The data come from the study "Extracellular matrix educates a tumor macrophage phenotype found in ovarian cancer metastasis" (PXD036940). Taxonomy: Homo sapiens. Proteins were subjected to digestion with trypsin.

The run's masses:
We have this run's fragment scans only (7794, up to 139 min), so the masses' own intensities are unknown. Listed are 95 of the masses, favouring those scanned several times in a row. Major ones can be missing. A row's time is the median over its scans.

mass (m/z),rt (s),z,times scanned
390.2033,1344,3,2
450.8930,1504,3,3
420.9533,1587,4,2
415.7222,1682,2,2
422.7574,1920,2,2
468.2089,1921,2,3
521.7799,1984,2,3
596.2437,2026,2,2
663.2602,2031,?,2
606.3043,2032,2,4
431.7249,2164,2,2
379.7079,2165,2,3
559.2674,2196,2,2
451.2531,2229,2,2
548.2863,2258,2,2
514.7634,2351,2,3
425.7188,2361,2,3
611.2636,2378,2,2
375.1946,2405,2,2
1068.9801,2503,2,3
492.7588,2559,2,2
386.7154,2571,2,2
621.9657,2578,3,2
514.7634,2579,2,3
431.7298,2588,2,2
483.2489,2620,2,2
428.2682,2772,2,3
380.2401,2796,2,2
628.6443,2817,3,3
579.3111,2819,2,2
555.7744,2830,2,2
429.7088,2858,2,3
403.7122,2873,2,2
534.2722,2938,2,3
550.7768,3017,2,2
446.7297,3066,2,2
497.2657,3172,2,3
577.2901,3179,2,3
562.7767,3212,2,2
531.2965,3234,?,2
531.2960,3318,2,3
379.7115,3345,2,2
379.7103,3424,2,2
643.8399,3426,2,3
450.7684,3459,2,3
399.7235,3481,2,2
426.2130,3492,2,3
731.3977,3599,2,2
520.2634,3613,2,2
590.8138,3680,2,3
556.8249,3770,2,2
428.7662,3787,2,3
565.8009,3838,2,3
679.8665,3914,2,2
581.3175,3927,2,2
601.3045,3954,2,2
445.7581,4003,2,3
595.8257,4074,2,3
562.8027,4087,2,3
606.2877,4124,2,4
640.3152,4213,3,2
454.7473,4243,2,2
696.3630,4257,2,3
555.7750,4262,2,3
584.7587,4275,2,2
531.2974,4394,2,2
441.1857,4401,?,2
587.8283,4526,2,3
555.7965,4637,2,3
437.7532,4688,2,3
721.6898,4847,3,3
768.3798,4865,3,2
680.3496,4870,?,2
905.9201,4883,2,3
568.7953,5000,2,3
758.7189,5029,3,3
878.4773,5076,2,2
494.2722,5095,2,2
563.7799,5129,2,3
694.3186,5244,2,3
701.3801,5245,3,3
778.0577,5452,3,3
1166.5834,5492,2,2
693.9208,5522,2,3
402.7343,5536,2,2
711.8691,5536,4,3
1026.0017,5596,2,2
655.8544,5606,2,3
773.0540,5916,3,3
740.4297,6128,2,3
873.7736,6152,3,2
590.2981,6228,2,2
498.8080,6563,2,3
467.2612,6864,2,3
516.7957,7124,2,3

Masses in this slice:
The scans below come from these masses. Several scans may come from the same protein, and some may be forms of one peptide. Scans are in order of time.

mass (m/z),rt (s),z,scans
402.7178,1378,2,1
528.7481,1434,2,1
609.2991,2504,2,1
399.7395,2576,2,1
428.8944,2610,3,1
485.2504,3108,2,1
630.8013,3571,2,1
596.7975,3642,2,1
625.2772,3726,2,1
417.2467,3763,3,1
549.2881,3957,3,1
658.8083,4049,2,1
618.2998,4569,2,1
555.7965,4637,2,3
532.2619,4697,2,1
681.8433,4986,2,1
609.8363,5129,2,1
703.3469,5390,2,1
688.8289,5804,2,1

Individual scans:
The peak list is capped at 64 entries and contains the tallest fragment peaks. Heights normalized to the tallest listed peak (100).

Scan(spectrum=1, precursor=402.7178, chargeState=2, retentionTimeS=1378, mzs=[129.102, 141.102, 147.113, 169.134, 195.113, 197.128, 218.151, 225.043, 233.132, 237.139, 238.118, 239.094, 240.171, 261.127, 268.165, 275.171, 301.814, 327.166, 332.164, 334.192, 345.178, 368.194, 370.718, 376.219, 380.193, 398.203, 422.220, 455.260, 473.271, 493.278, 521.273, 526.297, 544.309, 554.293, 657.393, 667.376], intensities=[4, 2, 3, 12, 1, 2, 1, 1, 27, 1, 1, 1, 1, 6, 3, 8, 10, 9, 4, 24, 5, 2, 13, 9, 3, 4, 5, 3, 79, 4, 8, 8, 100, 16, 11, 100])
Call: M[+15.9949]IAPTGAK - 99%
Peak identities: y1-H2O = 129.102; y1 = 147.113; b2-CH4SO = 197.128; y2 = 218.151; a2 = 233.132; y5++ = 237.139; b2 = 261.127; b3-CH4SO = 268.165; y3 = 275.171; internal APTG = 327.166; b3 = 332.164; parent-CH4SO++ = 370.718; y4 = 376.219; y5-H2O = 455.260; y5 = 473.271; y6-H2O = 526.297; y6 = 544.309; y7 = 657.393

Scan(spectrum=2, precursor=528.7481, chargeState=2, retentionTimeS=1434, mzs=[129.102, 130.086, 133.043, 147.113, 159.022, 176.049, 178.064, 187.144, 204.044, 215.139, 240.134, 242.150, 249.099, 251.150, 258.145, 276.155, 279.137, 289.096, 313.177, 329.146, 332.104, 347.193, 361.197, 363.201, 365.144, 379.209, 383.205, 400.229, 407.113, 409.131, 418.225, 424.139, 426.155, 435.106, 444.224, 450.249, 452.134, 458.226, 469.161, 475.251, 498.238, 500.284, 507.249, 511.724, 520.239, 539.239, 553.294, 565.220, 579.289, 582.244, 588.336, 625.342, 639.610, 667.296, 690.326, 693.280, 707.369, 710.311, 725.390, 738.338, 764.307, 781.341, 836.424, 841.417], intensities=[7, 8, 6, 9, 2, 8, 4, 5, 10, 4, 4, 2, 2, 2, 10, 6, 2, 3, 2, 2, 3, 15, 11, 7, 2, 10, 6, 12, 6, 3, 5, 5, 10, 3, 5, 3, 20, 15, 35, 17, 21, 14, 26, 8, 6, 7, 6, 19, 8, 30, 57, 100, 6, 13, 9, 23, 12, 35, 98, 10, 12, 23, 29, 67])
Call: [+43.0058]-C[+57.0215]QHLQAEK - 90%
Peak identities: y1-H2O = 129.102; y1-NH3 = 130.086; imm. C(cam) = 133.043; y1 = 147.113; a1 = 176.049; b1 = 204.044; internal LQ = 242.150; internal HL = 251.150; y2-H2O = 258.145; y2 = 276.155; internal QAE = 329.146; b2 = 332.104; y3 = 347.193; y6++ = 363.201; internal QHL = 379.209; y7-H2O++ = 418.225; internal HLQA = 450.249; b3-NH3 = 452.134; y4-NH3 = 458.226; b3 = 469.161; y4 = 475.251; parent-NH3++ = 520.239; b4-NH3 = 565.220; b4 = 582.244; y5 = 588.336; b5-NH3 = 693.280; b5 = 710.311; y6 = 725.390; b6-NH3 = 764.307; b6 = 781.341; y7-NH3 = 836.424

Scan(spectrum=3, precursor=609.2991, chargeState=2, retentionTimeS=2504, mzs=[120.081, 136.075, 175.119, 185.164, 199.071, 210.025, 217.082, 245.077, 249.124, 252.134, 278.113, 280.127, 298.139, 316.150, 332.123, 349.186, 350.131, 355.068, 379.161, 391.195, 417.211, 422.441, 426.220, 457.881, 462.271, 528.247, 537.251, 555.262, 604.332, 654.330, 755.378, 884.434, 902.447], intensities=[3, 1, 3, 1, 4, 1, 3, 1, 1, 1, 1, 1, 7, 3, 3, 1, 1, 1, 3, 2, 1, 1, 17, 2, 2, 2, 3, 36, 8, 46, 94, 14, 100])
Call: ESVFTVEGGHR - 99%
Peak identities: imm. F = 120.081; y1 = 175.119; b2-H2O = 199.071; b2 = 217.082; internal FT = 249.124; b3-H2O = 298.139; b3 = 316.150; y4 = 426.220; y5-H2O = 537.251; y5 = 555.262; y6 = 654.330; y7 = 755.378; y8-H2O = 884.434; y8 = 902.447

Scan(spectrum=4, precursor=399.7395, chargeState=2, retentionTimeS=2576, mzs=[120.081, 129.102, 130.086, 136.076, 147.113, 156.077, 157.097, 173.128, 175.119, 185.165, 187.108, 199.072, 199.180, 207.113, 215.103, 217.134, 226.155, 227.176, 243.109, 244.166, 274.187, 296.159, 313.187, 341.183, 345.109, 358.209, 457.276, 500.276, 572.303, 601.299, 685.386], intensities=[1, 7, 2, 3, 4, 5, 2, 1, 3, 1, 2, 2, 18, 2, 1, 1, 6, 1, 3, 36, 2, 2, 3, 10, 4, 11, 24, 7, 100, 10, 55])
Call: LLDVNPK - 99%
Peak identities: y1-H2O = 129.102; y1-NH3 = 130.086; y1 = 147.113; internal DV-CO = 187.108; a2 = 199.180; internal DV = 215.103; y2-H2O = 226.155; b2 = 227.176; y2 = 244.166; y3-NH3 = 341.183; y3 = 358.209; y4 = 457.276; y5 = 572.303; y6 = 685.386

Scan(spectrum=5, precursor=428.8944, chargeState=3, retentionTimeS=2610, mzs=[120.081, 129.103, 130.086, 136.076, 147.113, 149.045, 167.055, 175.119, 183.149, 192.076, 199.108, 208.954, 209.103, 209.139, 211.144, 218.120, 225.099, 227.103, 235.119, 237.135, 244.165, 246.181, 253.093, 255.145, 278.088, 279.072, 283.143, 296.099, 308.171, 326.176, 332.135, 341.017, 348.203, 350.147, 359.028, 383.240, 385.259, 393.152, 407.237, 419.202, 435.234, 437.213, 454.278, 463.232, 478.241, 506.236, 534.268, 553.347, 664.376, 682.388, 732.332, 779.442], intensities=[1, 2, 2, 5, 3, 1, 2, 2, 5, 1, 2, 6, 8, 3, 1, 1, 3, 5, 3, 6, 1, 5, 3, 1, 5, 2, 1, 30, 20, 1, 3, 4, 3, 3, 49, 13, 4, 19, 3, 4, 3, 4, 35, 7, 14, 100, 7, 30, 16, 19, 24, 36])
Call: [+43.0058]-DHPLPEVAHVK - 85%
Peak identities: y1-H2O = 129.103; y1-NH3 = 130.086; y1 = 147.113; internal PL-CO = 183.149; internal PE-CO = 199.108; internal AH = 209.103; internal HV-CO = 209.139; internal PL = 211.144; internal PE = 227.103; internal HP = 235.119; internal HV = 237.135; y2 = 246.181; b2-H2O = 278.088; b2 = 296.099; internal VAH = 308.171; internal HPL = 348.203; y3 = 383.240; b3 = 393.152; internal VAHV = 407.237; internal EVAH = 437.213; y4 = 454.278; a4 = 478.241; b4 = 506.236; internal PEVAH = 534.268; y5 = 553.347; y6-H2O = 664.376; y6 = 682.388; b6 = 732.332; y7 = 779.442

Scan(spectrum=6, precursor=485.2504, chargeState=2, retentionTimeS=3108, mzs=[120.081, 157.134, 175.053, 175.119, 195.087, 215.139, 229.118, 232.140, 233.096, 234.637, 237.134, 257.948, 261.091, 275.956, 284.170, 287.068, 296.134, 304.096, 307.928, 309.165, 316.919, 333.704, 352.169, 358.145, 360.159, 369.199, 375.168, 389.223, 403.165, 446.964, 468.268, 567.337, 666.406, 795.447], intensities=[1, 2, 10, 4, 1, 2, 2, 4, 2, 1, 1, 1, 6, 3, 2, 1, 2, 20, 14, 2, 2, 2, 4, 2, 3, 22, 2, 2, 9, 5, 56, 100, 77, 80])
Call: [+43.0058]-MEVVVHGR - 90%
Peak identities: b1 = 175.053; y1 = 175.119; internal HG = 195.087; internal EV = 229.118; y2 = 232.140; y4++ = 234.637; internal VH = 237.134; y5++ = 284.170; b2 = 304.096; y6++ = 333.704; y3-NH3 = 352.169; y3 = 369.199; a3 = 375.168; y7-H2O++ = 389.223; b3 = 403.165; y4 = 468.268; y5 = 567.337; y6 = 666.406; y7 = 795.447

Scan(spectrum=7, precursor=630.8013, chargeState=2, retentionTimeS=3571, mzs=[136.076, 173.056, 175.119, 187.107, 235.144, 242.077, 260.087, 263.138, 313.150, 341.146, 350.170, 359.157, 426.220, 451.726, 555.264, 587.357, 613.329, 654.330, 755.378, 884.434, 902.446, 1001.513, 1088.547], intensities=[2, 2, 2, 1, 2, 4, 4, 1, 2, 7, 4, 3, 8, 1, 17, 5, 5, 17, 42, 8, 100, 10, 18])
Against scan 3, this peptide measures about 43.00 Da heavier. Recurring here: that scan's y1, y4, y5, y6, y7 and y8. Shifted by that mass: scan 3's b2 to 260.087, b3 to 359.157.
Call: [+43.0058]-ESVFTVEGGHR - 90%
Peak identities: b1 = 173.056; y1 = 175.119; internal SV = 187.107; b2-H2O = 242.077; b2 = 260.087; b3-H2O = 341.146; b3 = 359.157; y4 = 426.220; y8++ = 451.726; y5 = 555.264; y6 = 654.330; y7 = 755.378; y8-H2O = 884.434; y8 = 902.446; y9 = 1001.513; y10 = 1088.547

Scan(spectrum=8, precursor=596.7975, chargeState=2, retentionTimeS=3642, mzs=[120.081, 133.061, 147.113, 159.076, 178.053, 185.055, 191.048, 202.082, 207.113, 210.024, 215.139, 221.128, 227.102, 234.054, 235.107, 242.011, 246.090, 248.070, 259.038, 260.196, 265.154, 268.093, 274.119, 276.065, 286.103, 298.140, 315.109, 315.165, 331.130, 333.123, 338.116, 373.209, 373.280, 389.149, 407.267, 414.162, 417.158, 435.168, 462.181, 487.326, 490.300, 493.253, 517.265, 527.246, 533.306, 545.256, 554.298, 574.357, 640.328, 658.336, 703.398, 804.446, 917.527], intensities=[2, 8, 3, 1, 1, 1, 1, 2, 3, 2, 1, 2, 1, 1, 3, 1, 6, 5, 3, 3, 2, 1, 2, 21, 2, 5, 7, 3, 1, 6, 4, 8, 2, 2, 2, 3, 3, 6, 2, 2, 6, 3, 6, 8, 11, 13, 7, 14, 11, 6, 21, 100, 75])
Call: DC[+57.0215]LTESNLIK - 99%
Peak identities: y1 = 147.113; internal SN = 202.082; internal LT = 215.139; a2 = 248.070; y2 = 260.196; b2 = 276.065; internal SNL = 315.165; y3 = 373.280; b3 = 389.149; y4 = 487.326; y5 = 574.357; y6 = 703.398; y7 = 804.446; y8 = 917.527

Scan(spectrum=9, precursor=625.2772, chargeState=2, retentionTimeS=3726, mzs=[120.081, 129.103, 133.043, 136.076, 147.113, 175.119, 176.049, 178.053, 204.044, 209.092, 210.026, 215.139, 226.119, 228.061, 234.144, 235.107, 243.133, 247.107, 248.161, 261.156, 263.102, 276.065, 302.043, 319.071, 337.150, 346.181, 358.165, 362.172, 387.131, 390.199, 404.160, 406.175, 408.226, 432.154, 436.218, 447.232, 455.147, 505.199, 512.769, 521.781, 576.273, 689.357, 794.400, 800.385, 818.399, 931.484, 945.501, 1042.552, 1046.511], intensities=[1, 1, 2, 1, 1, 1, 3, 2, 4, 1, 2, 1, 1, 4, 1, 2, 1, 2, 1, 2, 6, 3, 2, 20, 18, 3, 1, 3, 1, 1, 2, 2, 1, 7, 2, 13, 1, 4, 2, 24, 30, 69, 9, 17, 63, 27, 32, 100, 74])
Call: [+43.0058]-C[+57.0215]DLELETNGR - 90%
Peak identities: imm. C(cam) = 133.043; y1 = 175.119; a1 = 176.049; b1 = 204.044; internal LE-CO = 215.139; internal LE = 243.133; b2 = 319.071; y3 = 346.181; a3 = 404.160; b3 = 432.154; y4 = 447.232; y5 = 576.273; y6 = 689.357; y7-H2O = 800.385; y7 = 818.399; y8 = 931.484; y9 = 1046.511

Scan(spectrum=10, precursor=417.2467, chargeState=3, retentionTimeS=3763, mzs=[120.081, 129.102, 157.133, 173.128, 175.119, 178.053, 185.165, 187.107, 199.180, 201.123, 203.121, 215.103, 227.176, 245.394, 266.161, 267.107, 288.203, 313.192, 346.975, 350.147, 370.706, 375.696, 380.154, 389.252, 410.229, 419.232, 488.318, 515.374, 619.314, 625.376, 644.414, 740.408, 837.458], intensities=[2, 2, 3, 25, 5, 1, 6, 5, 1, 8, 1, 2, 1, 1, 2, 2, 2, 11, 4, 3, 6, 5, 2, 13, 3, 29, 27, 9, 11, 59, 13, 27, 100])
Call: SLLVPDHVITR - 98%
Peak identities: a2 = 173.128; y1 = 175.119; internal LL-CO = 199.180; b2 = 201.123; internal LL = 227.176; y5++ = 313.192; internal PDH = 350.147; y6++ = 370.706; y3 = 389.252; y7-H2O++ = 410.229; y7++ = 419.232; y4 = 488.318; y5 = 625.376; y6 = 740.408; y7 = 837.458

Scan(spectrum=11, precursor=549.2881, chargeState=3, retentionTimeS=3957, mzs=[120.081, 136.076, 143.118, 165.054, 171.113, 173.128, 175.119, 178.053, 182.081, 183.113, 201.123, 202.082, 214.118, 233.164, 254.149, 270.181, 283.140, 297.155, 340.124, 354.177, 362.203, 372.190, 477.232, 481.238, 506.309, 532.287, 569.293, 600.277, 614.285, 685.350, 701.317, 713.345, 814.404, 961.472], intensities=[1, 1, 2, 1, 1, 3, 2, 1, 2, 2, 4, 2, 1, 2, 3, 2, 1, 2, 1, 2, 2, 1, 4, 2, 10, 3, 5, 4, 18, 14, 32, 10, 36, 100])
Call: LSAVNSIFLSHN[+0.9840]NTK - 95%
Peak identities: imm. F = 120.081; internal AV-CO = 143.118; internal AV = 171.113; a2 = 173.128; b2-H2O = 183.113; b2 = 201.123; internal NS = 202.082; internal VN = 214.118; b3-H2O = 254.149; internal SHN[+0.9840] = 340.124; y3 = 362.203; y4 = 477.232; y8++ = 481.238; y5 = 614.285; y6 = 701.317; y7 = 814.404; y8 = 961.472

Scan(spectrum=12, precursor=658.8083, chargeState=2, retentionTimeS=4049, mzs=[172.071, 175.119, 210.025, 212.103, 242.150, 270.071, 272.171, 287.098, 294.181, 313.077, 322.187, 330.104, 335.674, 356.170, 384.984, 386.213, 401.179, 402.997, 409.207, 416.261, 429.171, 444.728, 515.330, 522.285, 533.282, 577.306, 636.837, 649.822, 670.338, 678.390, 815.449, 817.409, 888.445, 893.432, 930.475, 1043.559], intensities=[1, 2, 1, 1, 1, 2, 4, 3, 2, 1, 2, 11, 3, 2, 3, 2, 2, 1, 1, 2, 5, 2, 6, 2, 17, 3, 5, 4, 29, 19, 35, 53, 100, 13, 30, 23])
Call: [+43.0058]-GNDVAFHFNPR - 70%
Peak identities: y1 = 175.119; internal NP = 212.103; y2 = 272.171; b3-NH3 = 313.077; b3 = 330.104; y5++ = 335.674; internal AFH = 356.170; y3 = 386.213; a4 = 401.179; y6++ = 409.207; b4 = 429.171; y7++ = 444.728; y4 = 533.282; y5 = 670.338; y6 = 817.409; y7 = 888.445

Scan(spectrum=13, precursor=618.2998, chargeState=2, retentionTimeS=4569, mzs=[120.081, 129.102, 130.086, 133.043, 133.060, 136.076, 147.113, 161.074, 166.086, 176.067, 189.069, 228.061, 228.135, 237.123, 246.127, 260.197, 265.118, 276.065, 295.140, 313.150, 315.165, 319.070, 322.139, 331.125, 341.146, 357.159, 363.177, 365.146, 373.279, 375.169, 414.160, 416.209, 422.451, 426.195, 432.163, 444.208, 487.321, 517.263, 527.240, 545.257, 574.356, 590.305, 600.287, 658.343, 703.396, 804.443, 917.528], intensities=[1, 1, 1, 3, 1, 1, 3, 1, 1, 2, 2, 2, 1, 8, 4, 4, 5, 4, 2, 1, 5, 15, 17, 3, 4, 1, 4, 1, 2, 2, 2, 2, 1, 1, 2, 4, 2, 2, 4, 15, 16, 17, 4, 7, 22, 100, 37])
Relative to scan 8, this peptide measures about 43.00 Da heavier. The peaks in common include that scan's y1, y2, y3, y4, y5, y6, y7 and y8. Moved by the same mass: scan 8's b2 to 319.070.
Call: [+43.0058]-DC[+57.0215]LTESNLIK - 85%
Peak identities: y1-H2O = 129.102; y1-NH3 = 130.086; imm. C(cam) = 133.043; y1 = 147.113; internal NL = 228.135; y2 = 260.197; internal SNL = 315.165; b2 = 319.070; internal ESN = 331.125; internal C[+57.0215]LT-H2O = 357.159; y3 = 373.279; internal C[+57.0215]LT = 375.169; internal ESNL = 444.208; y4 = 487.321; y5 = 574.356; y6 = 703.396; y7 = 804.443; y8 = 917.528

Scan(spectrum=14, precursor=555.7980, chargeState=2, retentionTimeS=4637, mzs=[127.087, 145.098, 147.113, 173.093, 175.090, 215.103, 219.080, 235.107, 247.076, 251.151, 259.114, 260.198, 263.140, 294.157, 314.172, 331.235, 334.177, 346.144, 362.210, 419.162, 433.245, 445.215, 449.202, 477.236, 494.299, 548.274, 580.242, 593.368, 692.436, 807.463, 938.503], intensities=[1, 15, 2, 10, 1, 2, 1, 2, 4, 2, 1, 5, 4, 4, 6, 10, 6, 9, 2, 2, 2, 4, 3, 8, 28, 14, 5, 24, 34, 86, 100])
Call: TAMDVVYALK - 99%
Peak identities: a2 = 145.098; y1 = 147.113; b2 = 173.093; internal DV = 215.103; internal MD-CO = 219.080; internal YA = 235.107; internal MD = 247.076; y2 = 260.198; internal VY = 263.140; internal DVV = 314.172; y3 = 331.235; internal VYA = 334.177; internal MDV = 346.144; internal VVY = 362.210; b4 = 419.162; internal VVYA = 433.245; internal MDVV = 445.215; internal DVVY = 477.236; y4 = 494.299; y5 = 593.368; y6 = 692.436; y7 = 807.463; y8 = 938.503

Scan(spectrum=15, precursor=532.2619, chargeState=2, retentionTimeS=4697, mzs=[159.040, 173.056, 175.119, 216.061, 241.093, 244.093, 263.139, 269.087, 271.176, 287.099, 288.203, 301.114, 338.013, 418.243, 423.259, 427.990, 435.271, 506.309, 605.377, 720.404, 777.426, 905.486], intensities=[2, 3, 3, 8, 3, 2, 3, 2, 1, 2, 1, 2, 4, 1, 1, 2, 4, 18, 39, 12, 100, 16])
Call: [+43.0058]-DGAGDVAFIR - 90%
Peak identities: b1 = 159.040; internal GD = 173.056; y1 = 175.119; b2 = 216.061; internal AGD = 244.093; b3-H2O = 269.087; y2-NH3 = 271.176; b3 = 287.099; y2 = 288.203; internal GAGD = 301.114; y3-NH3 = 418.243; y3 = 435.271; y4 = 506.309; y5 = 605.377; y6 = 720.404; y7 = 777.426; y9 = 905.486

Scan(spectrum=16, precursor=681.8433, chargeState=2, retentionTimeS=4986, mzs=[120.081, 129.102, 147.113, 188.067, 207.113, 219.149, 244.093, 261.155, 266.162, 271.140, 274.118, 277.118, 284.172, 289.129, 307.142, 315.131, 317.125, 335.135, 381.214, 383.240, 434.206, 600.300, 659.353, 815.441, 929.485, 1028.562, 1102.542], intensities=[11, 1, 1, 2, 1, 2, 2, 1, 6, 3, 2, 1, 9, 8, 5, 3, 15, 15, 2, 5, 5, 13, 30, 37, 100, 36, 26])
Call: [+43.0058]-GSFVNGVFEVHK - 85%
Peak identities: imm. F = 120.081; y1-H2O = 129.102; y1 = 147.113; b2 = 188.067; y2-H2O = 266.162; internal VNG = 271.140; internal FE = 277.118; y2 = 284.172; a3 = 307.142; b3-H2O = 317.125; b3 = 335.135; y3 = 383.240; b4 = 434.206; y5 = 659.353; y7 = 815.441; y8 = 929.485; y9 = 1028.562

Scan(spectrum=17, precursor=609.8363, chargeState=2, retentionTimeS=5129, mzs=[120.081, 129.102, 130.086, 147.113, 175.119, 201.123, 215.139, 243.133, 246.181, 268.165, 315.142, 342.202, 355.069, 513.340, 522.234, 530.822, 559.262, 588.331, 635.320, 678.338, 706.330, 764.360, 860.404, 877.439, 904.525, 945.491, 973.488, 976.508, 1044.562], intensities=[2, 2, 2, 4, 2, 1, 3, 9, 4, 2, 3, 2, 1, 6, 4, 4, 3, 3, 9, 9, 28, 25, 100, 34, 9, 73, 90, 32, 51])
Call: [+43.0058]-DRPFFPGLVK - 80%
Peak identities: imm. F = 120.081; y1-H2O = 129.102; y1-NH3 = 130.086; y1 = 147.113; y2 = 246.181; internal PGL = 268.165; b2 = 315.142; y5 = 513.340; y9++ = 530.822; b4 = 559.262; a5 = 678.338; b5 = 706.330; b7 = 860.404; y8 = 904.525; a8 = 945.491; b8 = 973.488

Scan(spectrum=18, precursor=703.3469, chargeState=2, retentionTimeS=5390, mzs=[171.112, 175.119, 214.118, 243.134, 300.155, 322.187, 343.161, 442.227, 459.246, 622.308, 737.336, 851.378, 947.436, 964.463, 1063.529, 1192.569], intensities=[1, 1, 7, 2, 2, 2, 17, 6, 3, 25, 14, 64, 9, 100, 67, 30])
Call: [+43.0058]-GLEVINDYHFR - 85%
Peak identities: y1 = 175.119; b2 = 214.118; internal LE = 243.134; y2 = 322.187; b3 = 343.161; b4 = 442.227; y3 = 459.246; y4 = 622.308; y5 = 737.336; y6 = 851.378; b8 = 947.436; y7 = 964.463; y8 = 1063.529; y9 = 1192.569

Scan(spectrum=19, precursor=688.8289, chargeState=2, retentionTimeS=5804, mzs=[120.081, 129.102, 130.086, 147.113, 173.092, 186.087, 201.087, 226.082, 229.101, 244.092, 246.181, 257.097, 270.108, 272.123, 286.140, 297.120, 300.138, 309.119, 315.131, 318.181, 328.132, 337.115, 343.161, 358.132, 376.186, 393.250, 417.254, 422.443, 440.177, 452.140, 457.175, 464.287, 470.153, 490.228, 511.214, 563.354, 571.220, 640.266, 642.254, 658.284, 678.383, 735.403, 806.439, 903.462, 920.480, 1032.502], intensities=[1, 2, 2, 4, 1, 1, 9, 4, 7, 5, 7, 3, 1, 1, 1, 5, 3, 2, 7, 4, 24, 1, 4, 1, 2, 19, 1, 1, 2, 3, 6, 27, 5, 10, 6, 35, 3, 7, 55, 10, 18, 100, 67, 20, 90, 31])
Call: C[+39.9949]LAENAGDVAFVK - 75%
Peak identities: imm. F = 120.081; y1-H2O = 129.102; y1-NH3 = 130.086; y1 = 147.113; internal AE-CO = 173.092; internal NA = 186.087; internal AE = 201.087; internal EN-H2O = 226.082; a2 = 229.101; internal EN = 244.092; y2 = 246.181; b2 = 257.097; internal GDV = 272.123; internal DVA = 286.140; internal AEN-H2O = 297.120; a3 = 300.138; internal AEN = 315.131; internal VAF = 318.181; b3 = 328.132; internal AGDV = 343.161; y3 = 393.250; b4 = 457.175; y4 = 464.287; y5 = 563.354; b5 = 571.220; b6 = 642.254; y6 = 678.383; y7 = 735.403; y8 = 806.439; y9-NH3 = 903.462; y9 = 920.480; y10-NH3 = 1032.502

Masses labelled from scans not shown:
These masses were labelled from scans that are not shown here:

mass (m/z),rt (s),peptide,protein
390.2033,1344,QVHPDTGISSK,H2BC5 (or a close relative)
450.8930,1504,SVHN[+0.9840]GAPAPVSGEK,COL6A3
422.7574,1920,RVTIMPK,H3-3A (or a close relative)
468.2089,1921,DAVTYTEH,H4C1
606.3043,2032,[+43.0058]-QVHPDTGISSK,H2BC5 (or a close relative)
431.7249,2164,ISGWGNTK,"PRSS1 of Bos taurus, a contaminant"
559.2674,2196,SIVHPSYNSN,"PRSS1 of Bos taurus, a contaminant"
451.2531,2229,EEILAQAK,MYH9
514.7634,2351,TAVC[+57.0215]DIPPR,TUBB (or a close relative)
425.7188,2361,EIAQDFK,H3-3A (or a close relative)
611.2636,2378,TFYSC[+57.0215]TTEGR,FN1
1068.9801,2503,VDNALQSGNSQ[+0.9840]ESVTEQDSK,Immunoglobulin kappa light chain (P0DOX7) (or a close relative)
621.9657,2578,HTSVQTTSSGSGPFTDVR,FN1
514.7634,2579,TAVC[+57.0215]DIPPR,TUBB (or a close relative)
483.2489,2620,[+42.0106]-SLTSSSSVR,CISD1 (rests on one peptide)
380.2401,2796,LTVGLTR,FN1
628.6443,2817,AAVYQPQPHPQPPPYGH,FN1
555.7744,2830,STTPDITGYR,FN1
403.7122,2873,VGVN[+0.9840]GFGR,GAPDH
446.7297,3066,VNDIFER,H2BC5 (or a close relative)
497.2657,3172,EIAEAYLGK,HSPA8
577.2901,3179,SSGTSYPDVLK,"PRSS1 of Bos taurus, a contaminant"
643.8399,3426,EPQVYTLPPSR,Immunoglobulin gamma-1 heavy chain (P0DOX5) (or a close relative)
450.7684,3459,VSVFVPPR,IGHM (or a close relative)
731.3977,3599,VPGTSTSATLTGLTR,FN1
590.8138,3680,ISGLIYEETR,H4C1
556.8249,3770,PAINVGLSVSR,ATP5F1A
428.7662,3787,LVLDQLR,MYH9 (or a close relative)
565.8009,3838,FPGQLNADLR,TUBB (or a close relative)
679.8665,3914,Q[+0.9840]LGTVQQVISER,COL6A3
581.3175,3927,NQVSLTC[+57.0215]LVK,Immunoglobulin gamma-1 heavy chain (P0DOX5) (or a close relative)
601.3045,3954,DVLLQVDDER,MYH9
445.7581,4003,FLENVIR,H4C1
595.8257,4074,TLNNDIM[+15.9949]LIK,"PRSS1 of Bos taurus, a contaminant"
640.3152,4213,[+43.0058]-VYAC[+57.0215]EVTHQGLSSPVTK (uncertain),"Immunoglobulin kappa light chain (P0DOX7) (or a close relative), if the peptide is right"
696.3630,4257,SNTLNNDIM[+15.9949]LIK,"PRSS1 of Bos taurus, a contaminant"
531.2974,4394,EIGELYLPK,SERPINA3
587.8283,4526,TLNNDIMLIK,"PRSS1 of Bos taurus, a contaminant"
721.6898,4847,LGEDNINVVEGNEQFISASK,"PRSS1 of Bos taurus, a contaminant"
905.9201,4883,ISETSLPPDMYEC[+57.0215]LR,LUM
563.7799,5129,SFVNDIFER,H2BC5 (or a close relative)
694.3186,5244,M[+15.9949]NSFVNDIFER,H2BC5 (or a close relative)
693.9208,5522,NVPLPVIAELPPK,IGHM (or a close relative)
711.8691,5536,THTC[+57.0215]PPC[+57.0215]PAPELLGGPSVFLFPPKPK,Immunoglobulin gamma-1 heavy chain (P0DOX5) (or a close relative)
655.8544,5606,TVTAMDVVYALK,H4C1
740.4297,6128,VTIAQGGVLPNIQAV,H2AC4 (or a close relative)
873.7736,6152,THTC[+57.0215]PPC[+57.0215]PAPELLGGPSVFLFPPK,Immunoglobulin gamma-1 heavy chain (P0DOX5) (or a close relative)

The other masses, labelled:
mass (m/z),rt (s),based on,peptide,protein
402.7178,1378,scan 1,M[+15.9949]IAPTGAK,"ENO1 of Saccharomyces cerevisiae, a contaminant"
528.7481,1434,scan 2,[+43.0058]-C[+57.0215]QHLQAEK,MYH9
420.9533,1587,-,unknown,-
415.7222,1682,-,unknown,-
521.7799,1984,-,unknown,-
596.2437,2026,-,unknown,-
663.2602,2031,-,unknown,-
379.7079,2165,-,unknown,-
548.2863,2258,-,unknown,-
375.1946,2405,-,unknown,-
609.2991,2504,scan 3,ESVFTVEGGHR,PHB2
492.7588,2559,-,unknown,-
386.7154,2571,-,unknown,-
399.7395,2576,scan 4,LLDVNPK,TGM2
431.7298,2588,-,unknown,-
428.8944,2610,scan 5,[+43.0058]-DHPLPEVAHVK,COX4I1
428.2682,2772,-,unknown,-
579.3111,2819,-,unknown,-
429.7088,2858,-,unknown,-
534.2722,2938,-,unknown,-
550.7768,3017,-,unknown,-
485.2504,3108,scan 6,[+43.0058]-MEVVVHGR,IFI16
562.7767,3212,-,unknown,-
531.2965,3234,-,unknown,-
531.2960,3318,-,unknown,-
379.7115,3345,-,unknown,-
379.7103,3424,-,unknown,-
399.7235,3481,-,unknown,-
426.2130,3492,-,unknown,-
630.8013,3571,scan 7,[+43.0058]-ESVFTVEGGHR,PHB2
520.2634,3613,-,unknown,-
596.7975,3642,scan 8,DC[+57.0215]LTESNLIK,TGM2
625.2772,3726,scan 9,[+43.0058]-C[+57.0215]DLELETNGR,TGM2
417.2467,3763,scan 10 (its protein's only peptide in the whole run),SLLVPDHVITR,AK4 (rests on one peptide)
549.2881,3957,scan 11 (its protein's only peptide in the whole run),LSAVNSIFLSHN[+0.9840]NTK,ADGRE5 (rests on one peptide)
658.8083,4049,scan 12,[+43.0058]-GNDVAFHFNPR (uncertain),"LGALS3, if the peptide is right"
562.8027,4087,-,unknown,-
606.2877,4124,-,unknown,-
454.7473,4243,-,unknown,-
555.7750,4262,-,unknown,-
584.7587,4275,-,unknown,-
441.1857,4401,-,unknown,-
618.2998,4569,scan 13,[+43.0058]-DC[+57.0215]LTESNLIK,TGM2
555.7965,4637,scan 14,TAMDVVYALK,H4C1
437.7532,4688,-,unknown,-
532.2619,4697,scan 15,[+43.0058]-DGAGDVAFIR,LTF
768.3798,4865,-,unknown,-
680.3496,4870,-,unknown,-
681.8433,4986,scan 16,[+43.0058]-GSFVNGVFEVHK,IFI16
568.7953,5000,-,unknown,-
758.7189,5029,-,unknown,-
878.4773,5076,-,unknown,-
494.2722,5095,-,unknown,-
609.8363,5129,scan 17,[+43.0058]-DRPFFPGLVK (uncertain),"NME2 (or a close relative), if the peptide is right"
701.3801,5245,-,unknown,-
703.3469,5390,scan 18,[+43.0058]-GLEVINDYHFR,IFI16 (or a close relative)
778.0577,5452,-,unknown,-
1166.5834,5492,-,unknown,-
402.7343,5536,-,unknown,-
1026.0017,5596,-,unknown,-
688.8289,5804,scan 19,C[+39.9949]LAENAGDVAFVK (uncertain),"LTF, if the peptide is right"
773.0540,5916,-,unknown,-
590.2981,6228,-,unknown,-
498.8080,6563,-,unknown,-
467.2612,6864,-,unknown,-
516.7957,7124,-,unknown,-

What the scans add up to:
- Scans 4, 8, 9 and 13: 3 peptides of Protein-glutamine gamma-glutamyltransferase 2 (TGM2, P21980). These scans cover residues 10-19, 196-202 and 553-562 of its 687 residues.
- Scans 6, 16 and 18: 3 peptides of Gamma-interferon-inducible protein 16 (IFI16, Q16666). These scans cover residues 13-23, 684-695 and 714-721 of its 785 residues. 1 of the peptides could also come from a close relative.